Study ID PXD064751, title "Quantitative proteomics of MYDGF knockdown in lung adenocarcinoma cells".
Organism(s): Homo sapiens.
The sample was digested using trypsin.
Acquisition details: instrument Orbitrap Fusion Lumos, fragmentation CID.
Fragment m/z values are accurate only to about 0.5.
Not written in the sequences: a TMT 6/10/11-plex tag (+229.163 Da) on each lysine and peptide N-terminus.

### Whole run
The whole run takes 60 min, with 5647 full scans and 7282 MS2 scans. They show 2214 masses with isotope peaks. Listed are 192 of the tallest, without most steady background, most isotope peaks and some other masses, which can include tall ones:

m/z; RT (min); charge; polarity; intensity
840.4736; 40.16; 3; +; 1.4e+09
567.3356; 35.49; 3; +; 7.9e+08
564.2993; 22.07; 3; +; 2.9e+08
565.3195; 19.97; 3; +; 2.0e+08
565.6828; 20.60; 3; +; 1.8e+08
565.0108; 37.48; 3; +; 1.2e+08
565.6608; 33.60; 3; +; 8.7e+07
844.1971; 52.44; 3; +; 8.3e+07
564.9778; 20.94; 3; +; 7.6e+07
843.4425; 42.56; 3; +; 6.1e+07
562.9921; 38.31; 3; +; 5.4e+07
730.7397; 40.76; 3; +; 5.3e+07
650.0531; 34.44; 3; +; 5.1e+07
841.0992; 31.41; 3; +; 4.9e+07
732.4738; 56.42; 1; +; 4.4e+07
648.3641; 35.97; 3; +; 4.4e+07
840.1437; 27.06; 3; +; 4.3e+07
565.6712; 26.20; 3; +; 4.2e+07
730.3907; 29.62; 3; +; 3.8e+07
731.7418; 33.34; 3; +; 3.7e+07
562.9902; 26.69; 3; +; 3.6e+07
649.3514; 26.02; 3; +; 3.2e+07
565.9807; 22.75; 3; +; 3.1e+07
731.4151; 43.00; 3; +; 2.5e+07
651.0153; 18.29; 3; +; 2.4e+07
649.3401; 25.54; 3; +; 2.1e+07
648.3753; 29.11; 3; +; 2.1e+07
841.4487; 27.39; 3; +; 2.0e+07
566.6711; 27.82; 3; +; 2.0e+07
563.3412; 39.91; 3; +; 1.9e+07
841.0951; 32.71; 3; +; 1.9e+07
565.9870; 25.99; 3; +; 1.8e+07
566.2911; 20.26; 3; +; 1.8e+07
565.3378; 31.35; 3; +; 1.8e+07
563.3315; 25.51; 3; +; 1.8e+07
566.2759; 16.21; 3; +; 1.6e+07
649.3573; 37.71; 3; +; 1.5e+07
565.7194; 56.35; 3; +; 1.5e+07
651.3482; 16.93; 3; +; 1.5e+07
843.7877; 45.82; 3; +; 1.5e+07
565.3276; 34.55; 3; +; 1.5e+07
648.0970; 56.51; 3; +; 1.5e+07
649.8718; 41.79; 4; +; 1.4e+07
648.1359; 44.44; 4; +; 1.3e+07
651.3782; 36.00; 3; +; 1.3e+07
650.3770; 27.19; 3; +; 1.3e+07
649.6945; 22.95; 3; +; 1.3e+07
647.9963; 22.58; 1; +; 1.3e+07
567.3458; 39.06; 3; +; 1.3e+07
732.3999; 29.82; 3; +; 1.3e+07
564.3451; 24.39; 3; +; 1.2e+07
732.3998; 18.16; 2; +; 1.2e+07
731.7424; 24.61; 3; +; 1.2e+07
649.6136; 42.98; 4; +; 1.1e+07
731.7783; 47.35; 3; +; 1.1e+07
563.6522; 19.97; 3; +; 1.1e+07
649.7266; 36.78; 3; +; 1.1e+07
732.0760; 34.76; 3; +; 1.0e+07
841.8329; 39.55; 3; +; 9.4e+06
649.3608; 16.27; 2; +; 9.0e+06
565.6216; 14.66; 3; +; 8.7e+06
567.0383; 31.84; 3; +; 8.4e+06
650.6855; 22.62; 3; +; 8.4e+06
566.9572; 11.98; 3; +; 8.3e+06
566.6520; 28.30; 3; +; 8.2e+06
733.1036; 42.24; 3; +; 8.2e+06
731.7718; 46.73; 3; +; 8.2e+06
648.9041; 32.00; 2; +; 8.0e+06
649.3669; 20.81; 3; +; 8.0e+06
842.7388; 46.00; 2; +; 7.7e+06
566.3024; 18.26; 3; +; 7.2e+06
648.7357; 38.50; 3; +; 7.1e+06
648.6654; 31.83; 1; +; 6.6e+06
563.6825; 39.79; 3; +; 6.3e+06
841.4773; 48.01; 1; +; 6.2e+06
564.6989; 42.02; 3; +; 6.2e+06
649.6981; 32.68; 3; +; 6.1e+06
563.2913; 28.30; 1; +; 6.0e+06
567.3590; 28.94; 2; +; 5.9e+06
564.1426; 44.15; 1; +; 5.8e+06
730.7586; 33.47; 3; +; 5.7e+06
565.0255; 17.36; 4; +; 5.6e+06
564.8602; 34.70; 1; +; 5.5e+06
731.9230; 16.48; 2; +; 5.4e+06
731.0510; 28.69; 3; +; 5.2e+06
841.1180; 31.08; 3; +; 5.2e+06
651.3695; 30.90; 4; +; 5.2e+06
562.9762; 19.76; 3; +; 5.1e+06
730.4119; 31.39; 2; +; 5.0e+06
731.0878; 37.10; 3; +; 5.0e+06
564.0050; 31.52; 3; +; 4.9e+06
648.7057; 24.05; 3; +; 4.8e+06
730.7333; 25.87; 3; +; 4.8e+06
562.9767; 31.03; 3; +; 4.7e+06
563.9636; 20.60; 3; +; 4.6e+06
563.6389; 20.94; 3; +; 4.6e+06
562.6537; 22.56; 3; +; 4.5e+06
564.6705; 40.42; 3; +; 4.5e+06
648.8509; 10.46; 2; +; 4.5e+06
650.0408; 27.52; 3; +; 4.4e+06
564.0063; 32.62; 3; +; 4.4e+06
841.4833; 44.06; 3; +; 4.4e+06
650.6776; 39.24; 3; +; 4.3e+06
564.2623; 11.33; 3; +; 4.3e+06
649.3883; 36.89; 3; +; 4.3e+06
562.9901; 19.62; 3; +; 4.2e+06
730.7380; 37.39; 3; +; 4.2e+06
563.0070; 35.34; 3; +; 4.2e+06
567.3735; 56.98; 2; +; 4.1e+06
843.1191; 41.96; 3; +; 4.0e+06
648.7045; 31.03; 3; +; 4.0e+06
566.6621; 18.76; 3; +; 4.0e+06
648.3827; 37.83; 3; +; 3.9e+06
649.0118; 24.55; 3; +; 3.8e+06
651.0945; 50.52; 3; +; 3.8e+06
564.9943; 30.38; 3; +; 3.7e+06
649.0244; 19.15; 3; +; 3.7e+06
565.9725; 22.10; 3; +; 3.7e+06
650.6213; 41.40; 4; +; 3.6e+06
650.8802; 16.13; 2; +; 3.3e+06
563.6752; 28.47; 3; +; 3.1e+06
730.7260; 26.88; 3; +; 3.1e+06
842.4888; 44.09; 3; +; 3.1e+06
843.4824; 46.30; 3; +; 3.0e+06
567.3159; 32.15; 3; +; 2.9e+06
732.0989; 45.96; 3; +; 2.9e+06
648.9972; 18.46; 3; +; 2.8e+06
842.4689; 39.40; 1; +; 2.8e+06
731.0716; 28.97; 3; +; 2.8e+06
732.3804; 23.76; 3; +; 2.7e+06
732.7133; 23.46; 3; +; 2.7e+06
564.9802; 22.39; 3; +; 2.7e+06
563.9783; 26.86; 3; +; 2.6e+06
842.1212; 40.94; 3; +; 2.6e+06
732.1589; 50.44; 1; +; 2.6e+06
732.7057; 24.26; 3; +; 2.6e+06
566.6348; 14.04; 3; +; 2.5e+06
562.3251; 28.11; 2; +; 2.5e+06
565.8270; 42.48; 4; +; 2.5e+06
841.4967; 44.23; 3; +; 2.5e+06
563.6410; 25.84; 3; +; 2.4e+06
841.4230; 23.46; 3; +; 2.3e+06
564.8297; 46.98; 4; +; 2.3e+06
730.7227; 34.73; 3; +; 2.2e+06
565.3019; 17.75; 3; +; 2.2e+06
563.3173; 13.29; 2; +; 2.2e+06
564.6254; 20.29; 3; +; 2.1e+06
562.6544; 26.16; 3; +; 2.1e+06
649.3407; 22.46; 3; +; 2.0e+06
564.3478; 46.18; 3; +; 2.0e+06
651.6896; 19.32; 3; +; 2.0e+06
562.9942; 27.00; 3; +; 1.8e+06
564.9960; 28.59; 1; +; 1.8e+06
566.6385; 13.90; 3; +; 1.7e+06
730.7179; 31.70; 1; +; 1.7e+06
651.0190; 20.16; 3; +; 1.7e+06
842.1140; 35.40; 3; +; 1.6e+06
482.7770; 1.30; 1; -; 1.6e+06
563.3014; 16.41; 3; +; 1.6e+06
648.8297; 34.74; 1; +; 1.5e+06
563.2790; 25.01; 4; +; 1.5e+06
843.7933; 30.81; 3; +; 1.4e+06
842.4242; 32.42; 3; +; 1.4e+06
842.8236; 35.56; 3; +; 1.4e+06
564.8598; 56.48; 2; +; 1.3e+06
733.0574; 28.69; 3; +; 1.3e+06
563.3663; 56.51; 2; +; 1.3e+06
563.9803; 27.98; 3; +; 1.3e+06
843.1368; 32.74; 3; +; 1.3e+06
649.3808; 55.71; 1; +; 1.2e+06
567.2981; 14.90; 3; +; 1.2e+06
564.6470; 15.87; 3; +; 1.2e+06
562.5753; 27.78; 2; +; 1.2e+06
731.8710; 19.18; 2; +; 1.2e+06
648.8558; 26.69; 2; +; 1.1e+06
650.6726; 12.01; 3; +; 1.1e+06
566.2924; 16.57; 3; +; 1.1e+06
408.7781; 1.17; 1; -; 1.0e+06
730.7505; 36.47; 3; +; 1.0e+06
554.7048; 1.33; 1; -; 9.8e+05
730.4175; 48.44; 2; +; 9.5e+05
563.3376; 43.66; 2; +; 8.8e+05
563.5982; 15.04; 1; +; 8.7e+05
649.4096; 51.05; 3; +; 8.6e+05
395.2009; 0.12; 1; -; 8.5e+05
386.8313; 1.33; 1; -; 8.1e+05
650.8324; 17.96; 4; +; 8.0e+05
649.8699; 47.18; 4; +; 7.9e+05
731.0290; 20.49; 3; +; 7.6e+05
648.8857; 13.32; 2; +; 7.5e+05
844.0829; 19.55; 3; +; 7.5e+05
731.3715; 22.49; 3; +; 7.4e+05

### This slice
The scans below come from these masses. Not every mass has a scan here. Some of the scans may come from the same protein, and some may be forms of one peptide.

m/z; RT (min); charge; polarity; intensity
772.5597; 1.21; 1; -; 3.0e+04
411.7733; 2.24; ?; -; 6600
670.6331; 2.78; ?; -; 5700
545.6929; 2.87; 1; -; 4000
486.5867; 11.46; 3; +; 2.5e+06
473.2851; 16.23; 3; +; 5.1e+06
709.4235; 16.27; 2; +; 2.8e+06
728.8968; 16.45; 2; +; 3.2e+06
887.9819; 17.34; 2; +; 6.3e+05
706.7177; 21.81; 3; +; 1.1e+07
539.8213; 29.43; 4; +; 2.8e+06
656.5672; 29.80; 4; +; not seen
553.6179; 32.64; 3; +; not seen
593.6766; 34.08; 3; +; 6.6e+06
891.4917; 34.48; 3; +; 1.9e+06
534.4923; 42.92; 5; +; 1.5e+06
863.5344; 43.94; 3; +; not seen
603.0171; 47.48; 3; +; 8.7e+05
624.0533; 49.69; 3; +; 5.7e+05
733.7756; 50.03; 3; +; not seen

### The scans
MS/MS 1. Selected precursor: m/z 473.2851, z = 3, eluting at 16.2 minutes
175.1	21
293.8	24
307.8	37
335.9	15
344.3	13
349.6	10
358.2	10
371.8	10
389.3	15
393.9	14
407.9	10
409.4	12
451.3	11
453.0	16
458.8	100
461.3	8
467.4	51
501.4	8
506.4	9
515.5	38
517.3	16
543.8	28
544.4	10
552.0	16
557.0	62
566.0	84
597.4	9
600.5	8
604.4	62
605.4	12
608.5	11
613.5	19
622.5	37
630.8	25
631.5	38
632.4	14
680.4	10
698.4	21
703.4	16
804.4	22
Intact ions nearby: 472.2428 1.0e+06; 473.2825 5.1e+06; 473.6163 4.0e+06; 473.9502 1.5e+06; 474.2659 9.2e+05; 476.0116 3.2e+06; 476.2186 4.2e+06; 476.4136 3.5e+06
What it could be: {"RVETVSQTLR": 0.99}
Protein: Rho GTPase-activating protein 18 (ARHGAP18, Q8N392)
Fragment annotation: 566.0 b8++, 604.4 y5, 557.0 b8-H2O++, 515.5 b7++, 622.5 b9++, 307.8 b3++, 804.4 y7, 175.1 y1, 698.4 b4-NH3, 613.5 b9-H2O++, 703.4 y6, 517.3 y4, 389.3 y3, 393.9 y7-H2O++, 605.4 y5 13C, 451.3 b6++, 407.9 b5++, 358.2 b4++ or a1, 597.4 b3-NH3, 506.4 b7-H2O++

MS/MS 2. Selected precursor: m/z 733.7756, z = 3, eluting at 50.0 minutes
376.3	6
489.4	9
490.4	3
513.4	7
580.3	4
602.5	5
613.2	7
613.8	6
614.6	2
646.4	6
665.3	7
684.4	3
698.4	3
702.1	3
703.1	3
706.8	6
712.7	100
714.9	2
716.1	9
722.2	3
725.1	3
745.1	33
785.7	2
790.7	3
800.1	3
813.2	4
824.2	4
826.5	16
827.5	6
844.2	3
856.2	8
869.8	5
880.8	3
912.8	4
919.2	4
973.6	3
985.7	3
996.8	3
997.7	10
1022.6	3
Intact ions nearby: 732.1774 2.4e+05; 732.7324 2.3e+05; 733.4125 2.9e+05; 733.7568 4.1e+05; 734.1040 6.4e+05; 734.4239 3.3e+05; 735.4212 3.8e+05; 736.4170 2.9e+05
What it could be: {"ALVPM(ox)VEQLFSHLLK": 0.99}
Protein: Huntingtin (HTT, P42858)
Fragment annotation: 826.5 y5, 489.4 y2, 856.2 b13++, 513.4 b3, 613.8 b9++, 376.3 y1, 827.5 y5 13C, 602.5 y3, 844.2 y12++, 973.6 y6, 490.4 y2 13C, 985.7 b7

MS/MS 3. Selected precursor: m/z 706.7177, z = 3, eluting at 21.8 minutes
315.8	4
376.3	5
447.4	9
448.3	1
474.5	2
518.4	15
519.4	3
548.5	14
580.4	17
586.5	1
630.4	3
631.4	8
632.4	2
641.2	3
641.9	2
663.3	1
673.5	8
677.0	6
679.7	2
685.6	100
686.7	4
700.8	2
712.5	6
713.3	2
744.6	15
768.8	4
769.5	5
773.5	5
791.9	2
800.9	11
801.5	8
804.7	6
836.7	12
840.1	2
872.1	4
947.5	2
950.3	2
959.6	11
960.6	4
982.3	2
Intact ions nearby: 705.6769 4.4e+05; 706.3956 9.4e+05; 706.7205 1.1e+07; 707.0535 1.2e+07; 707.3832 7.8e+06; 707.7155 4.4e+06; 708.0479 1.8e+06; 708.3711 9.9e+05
What it could be: {"ERDLGM(ox)PDGEAALAAK": 0.99}
Protein: KN motif and ankyrin repeat domain-containing protein 2 (KANK2, Q63ZY3)
Fragment annotation: 685.6 y5-NH3, 580.4 b8++, 518.4 y3, 744.6 b12++, 836.7 b14++, 800.9 b13++, 959.6 y8, 447.4 y2, 673.5 b10++, 631.4 y4, 376.3 y1, 773.5 y6, 686.7 y5-NH3 13C, 960.6 y8 13C, 315.8 b3++, 630.4 b3, 519.4 y3 13C, 474.5 b6++, 947.5 b6, 632.4 y4 13C, 448.3 y2 13C

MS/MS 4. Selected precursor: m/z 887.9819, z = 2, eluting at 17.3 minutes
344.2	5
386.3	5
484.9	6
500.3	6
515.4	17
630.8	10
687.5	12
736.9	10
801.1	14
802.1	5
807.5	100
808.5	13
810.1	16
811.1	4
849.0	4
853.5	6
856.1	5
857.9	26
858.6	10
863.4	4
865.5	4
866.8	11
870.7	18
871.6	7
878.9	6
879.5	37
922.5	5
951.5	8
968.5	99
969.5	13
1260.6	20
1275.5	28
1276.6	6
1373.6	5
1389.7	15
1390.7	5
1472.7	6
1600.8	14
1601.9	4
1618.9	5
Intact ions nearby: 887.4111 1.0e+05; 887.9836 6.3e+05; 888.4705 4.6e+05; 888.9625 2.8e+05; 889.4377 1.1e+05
What it could be: {"RNPQQDYELVQR": 0.99}
Protein: Mitogen-activated protein kinase kinase kinase kinase 5 (MAP4K5, Q9Y4K4)
Fragment annotation: 807.5 y6, 968.5 b6, 1275.5 y10, 1260.6 b8, 515.4 y4, 1389.7 y11, 801.1 b11++, 1600.8 b11, 808.5 y6 13C, 969.5 b6 13C, 687.5 b9++, 630.8 b8++, 736.9 b10++, 951.5 b6-NH3, 500.3 b2, 853.5 b5, 484.9 b6++, 1276.6 y10 13C, 1472.7 b10, 1373.6 b9, 922.5 y7, 386.3 b1, 1390.7 y11 13C, 1601.9 b11 13C

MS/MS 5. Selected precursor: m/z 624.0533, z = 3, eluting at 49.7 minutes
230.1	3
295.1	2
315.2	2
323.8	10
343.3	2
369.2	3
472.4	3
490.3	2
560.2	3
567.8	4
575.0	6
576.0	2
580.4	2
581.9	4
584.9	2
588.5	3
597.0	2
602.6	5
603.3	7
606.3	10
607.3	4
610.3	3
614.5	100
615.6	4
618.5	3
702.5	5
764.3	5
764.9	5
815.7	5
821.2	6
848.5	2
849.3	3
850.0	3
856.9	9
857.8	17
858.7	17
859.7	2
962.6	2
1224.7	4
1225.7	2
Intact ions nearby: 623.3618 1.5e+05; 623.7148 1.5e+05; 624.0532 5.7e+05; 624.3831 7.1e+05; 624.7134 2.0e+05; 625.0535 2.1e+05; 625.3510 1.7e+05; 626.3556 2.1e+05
What it could be: {"LFLVLFFDNKR": 0.99}
Protein: Bromodomain and PHD finger-containing protein 3 (BRPF3, Q9ULD4) (or a close relative)
Fragment annotation: 323.8 y3++, 603.3 b3, 702.5 b4, 764.3 y10++, 815.7 b5, 1224.7 b8, 472.4 b2-H2O, 315.2 a1, 962.6 b6, 1225.7 b8 13C, 343.3 b1, 490.3 b2

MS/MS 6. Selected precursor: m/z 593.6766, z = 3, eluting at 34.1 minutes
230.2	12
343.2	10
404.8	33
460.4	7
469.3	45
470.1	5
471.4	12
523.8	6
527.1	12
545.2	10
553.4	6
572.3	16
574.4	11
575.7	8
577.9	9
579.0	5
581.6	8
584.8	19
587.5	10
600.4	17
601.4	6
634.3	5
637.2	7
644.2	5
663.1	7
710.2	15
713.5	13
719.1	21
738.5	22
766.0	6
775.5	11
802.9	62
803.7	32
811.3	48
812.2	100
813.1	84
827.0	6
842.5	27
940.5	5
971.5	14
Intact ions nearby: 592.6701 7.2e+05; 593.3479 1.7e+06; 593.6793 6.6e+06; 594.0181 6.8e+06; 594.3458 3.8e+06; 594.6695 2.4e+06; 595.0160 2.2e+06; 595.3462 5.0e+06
What it could be: {"LQEIEEFKER": 0.99}
Protein: Protein PET100 homolog, mitochondrial (PET100, P0DJ07)
Fragment annotation: 802.9 b9++, 469.3 y5++, 404.8 y4++, 842.5 b5, 738.5 b8++, 719.1 y9++, 600.4 b3, 572.3 a3, 971.5 b6, 713.5 b4, 471.4 b2, 343.2 b1, 581.6 y7-H2O++, 460.4 y5-H2O++, 601.4 b3 13C

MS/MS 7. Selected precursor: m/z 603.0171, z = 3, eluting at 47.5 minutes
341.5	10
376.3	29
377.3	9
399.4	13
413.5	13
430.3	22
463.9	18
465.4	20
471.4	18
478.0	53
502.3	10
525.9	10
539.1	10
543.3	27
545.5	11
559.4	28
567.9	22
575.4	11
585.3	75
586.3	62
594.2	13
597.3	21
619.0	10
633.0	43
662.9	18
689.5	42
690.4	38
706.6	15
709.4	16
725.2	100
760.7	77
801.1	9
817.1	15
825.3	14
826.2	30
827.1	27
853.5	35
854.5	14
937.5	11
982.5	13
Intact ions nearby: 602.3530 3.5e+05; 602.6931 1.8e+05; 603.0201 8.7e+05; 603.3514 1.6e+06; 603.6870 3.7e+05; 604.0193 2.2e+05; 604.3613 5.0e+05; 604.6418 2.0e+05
What it could be: {"RPGWVEYFIAALR": 0.99}
Protein: Mitochondrial antiviral-signaling protein (MAVS, Q7Z434)
Fragment annotation: 725.2 b10++, 760.7 b11++, 478.0 b6++, 633.0 b8++, 689.5 b9++, 853.5 y7, 559.4 b7++, 543.3 y5, 430.3 y4, 597.3 prec-H2O+++, 662.9 y11++, 709.4 b4-NH3, 817.1 b12++, 854.5 y7 13C, 982.5 y8, 413.5 b5++

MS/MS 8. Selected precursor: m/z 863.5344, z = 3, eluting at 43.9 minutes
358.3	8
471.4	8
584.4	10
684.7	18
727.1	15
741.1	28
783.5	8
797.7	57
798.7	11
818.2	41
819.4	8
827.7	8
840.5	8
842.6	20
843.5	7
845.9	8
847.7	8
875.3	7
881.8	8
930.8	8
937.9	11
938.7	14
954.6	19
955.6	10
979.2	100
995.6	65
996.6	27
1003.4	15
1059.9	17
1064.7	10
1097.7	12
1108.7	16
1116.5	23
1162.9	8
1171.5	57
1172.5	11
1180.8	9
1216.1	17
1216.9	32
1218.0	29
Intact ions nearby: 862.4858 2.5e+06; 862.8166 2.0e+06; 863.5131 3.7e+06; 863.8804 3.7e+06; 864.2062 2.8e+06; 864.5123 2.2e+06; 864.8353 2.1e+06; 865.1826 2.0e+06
What it could be: unknown

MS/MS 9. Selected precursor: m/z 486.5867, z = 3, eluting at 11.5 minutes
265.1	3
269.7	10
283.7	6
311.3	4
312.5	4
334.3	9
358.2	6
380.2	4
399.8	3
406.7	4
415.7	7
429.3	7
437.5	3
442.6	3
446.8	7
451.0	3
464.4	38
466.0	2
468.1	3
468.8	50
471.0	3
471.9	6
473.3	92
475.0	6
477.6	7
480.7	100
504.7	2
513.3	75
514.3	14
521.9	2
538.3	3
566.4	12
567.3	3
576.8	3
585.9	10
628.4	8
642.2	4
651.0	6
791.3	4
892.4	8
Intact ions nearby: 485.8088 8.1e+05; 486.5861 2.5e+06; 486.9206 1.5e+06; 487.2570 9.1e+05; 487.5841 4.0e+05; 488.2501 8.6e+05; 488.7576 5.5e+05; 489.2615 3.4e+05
What it could be: {"QAHTM(diox)DPQLR": 0.90}
Protein: Fatty acid synthase (FASN, P49327)
Fragment annotation: 480.7 prec-H2O+++, 473.3 b6++, 513.3 y4, 464.4 b6-H2O++, 514.3 y4 13C, 566.4 b3, 585.9 b8++, 334.3 b4++, 892.4 y7, 628.4 y5, 429.3 b2, 415.7 b5++, 446.8 y7++, 283.7 b3++, 358.2 b1, 791.3 y6, 567.3 b3 13C, 538.3 a3, 521.9 b7++

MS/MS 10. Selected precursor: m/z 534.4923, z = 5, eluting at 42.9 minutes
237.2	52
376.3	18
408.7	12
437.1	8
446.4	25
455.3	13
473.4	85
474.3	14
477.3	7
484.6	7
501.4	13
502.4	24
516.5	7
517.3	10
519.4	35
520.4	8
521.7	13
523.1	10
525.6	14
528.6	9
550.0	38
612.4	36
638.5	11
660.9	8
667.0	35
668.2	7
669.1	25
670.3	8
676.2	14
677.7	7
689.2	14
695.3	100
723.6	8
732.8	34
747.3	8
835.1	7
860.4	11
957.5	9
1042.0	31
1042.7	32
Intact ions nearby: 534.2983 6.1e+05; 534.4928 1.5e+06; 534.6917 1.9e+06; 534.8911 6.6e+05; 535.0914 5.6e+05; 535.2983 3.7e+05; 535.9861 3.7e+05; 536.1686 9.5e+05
What it could be: {"HTDNVIQWLNAM(ox)DEIGLPK": 0.90}
Protein: Ras GTPase-activating-like protein IQGAP1 (IQGAP1, P46940)
Fragment annotation: 473.4 y2, 237.2 y2++, 612.4 b8++, 667.0 y10++, 519.4 b7++, 1042.0 b16++, 669.1 b9++, 376.3 y1, 474.3 y2 13C, 455.3 y2-H2O or b6++, 723.6 y11++, 835.1 b12++

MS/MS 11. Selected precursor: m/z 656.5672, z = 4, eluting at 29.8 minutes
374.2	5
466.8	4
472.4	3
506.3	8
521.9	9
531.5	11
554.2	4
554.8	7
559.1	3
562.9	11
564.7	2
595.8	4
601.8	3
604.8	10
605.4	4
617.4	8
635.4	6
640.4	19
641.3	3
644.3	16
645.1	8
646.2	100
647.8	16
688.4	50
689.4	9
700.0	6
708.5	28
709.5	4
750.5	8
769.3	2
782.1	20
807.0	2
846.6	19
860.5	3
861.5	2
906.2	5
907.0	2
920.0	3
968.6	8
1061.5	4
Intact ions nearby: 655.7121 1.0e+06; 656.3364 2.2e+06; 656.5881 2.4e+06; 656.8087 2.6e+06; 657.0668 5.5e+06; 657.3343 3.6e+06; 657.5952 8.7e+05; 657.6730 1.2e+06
What it could be: {"ELSEPM(ox)EFQYLPDTDDRHR": 0.99}
Protein: Transcription factor p65 (RELA, Q04206)
Fragment annotation: 646.2 y15+++, 688.4 b4, 708.5 y11++, 782.1 y12++, 846.6 y13++ or b12-H2O++, 644.3 y10++, 531.5 a3 or b7++, 562.9 y9++, 604.8 b8++, 521.9 y12+++, 689.4 b4 13C, 750.5 b10++, 968.6 y15++, 506.3 y8++, 1061.5 b7, 472.4 b2, 920.0 y14++, 807.0 b11++

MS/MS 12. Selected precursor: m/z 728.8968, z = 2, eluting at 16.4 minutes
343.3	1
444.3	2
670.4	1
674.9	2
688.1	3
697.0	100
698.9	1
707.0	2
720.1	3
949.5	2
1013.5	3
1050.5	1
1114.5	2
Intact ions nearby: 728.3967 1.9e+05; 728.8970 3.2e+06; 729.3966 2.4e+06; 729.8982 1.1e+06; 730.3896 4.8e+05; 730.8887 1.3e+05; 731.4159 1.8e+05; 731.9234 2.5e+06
What it could be: {"LTPEQLHSM(ox)R": 0.90}
Protein: Cytochrome c oxidase assembly factor 3 homolog, mitochondrial (COA3, Q9Y2R0)
Fragment annotation: 1013.5 y8, 720.1 prec-H2O++, 444.3 b2, 343.3 b1, 670.4 b4

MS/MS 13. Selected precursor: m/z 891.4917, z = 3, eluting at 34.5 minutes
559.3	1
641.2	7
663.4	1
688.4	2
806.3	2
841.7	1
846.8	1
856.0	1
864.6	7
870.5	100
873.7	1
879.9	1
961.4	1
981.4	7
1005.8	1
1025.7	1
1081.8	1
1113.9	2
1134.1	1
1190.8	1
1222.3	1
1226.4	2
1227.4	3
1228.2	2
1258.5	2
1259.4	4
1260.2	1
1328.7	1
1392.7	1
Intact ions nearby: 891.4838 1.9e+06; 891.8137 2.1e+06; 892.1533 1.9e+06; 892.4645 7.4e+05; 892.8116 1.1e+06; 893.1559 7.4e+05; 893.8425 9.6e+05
What it could be: {"SLEEM(ox)NINTDIFKSEAK": 0.90}
Protein: Isoform 4 of Inhibitor of nuclear factor kappa-B kinase-interacting protein (IKBIP, Q70UQ0-4)
Fragment annotation: 641.2 y7++, 1392.7 b10

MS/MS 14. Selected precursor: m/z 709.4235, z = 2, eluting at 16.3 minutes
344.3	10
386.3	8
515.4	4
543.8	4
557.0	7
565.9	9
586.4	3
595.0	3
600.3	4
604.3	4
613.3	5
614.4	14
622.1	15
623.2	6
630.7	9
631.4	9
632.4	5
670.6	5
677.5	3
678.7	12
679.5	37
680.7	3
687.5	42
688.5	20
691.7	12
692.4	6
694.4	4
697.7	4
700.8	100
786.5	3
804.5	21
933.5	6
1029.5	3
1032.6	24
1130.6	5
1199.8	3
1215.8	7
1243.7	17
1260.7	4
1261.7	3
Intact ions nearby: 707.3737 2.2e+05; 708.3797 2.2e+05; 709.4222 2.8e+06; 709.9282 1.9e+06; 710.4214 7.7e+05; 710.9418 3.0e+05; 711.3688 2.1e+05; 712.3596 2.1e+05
Same neutral mass as scan 1, in a different charge state and at about the same time. Recurring here: that scan's b7++, b8++, y5 and y7.
What it could be: {"RVETVSQTLR": 0.99}
Protein: Rho GTPase-activating protein 18 (ARHGAP18, Q8N392)
Fragment annotation: 700.8 prec-H2O++, 687.5 a4, 1032.6 y9, 804.5 y7, 1243.7 b9, 614.4 b3, 565.9 b8++, 386.3 b1, 1215.8 a9, 933.5 y8, 1130.6 b8, 515.4 b7++, 604.3 y5, 1029.5 b7

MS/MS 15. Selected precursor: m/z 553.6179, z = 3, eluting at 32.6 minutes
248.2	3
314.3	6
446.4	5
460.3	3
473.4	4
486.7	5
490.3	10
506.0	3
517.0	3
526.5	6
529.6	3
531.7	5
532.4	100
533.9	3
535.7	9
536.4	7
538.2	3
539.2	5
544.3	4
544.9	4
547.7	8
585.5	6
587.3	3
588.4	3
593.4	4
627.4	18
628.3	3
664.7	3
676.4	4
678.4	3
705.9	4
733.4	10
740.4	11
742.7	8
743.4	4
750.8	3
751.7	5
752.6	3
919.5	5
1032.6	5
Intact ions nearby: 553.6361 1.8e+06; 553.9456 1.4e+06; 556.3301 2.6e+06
What it could be: {"TPTM(ox)GWLHWER": 0.99}
Protein: Alpha-galactosidase A (GLA, P06280)
Fragment annotation: 627.4 y4, 740.4 y5, 733.4 b5, 490.3 y3, 547.7 prec-H2O+++, 314.3 y4++, 585.5 b8++, 919.5 b6, 1032.6 b7, 676.4 b4, 460.3 b6++, 628.3 y4 13C, 678.4 b9++, 517.0 b7++

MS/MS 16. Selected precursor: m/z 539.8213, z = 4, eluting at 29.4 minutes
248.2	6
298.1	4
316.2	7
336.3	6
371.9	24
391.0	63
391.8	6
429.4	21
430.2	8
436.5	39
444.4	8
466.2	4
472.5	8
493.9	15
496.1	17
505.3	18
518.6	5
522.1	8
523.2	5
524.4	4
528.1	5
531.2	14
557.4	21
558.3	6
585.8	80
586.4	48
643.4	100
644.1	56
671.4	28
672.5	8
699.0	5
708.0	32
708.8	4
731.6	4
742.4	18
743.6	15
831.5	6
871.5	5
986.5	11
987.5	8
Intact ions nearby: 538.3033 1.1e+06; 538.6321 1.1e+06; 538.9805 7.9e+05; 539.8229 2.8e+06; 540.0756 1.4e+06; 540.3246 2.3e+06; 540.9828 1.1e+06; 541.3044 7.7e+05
What it could be: {"TLINAEDPPM(ox)VVVRK": 0.99}
Protein: Ras GTPase-activating-like protein IQGAP1 (IQGAP1, P46940)
Fragment annotation: 643.4 y9++, 585.8 y8++, 391.0 y8+++, 436.5 b6++, 708.0 y10++, 671.4 b4, 371.9 b5++, 557.4 b3, 429.4 y9+++, 742.4 b5, 496.1 y11+++, 493.9 b7++, 986.5 b7, 672.5 b4 13C, 444.4 b2, 987.5 b7 13C, 316.2 y3++, 558.3 b3 13C, 871.5 b6, 699.0 y10-H2O++

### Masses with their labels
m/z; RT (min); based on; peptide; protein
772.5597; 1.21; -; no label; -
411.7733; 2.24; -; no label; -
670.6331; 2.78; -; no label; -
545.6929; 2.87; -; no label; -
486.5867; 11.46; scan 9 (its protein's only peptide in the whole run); QAHTM(diox)DPQLR; FASN (rests on one peptide)
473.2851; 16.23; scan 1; RVETVSQTLR; ARHGAP18
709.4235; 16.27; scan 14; RVETVSQTLR; ARHGAP18
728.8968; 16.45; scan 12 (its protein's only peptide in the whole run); LTPEQLHSM(ox)R; COA3 (rests on one peptide)
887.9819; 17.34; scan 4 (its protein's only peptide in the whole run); RNPQQDYELVQR; MAP4K5 (rests on one peptide)
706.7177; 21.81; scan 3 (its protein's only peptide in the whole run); ERDLGM(ox)PDGEAALAAK; KANK2 (rests on one peptide)
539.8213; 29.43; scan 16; TLINAEDPPM(ox)VVVRK; IQGAP1
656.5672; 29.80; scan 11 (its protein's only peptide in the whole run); ELSEPM(ox)EFQYLPDTDDRHR; RELA (rests on one peptide)
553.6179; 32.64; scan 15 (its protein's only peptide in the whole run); TPTM(ox)GWLHWER; GLA (rests on one peptide)
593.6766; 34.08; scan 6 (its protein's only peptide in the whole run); LQEIEEFKER; PET100 (rests on one peptide)
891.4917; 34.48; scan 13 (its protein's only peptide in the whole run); SLEEM(ox)NINTDIFKSEAK; IKBIP (rests on one peptide)
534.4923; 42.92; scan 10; HTDNVIQWLNAM(ox)DEIGLPK; IQGAP1
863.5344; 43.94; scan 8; no label; -
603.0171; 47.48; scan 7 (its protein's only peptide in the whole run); RPGWVEYFIAALR; MAVS (rests on one peptide)
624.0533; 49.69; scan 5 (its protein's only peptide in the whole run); LFLVLFFDNKR; BRPF3 (or a close relative) (rests on one peptide)
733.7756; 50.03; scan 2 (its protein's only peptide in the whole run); ALVPM(ox)VEQLFSHLLK; HTT (rests on one peptide)

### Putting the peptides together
- Scans 10 and 16: 2 peptides of Ras GTPase-activating-like protein IQGAP1 (IQGAP1, P46940). These scans cover residues 112-130 and 857-871 of its 1657 residues.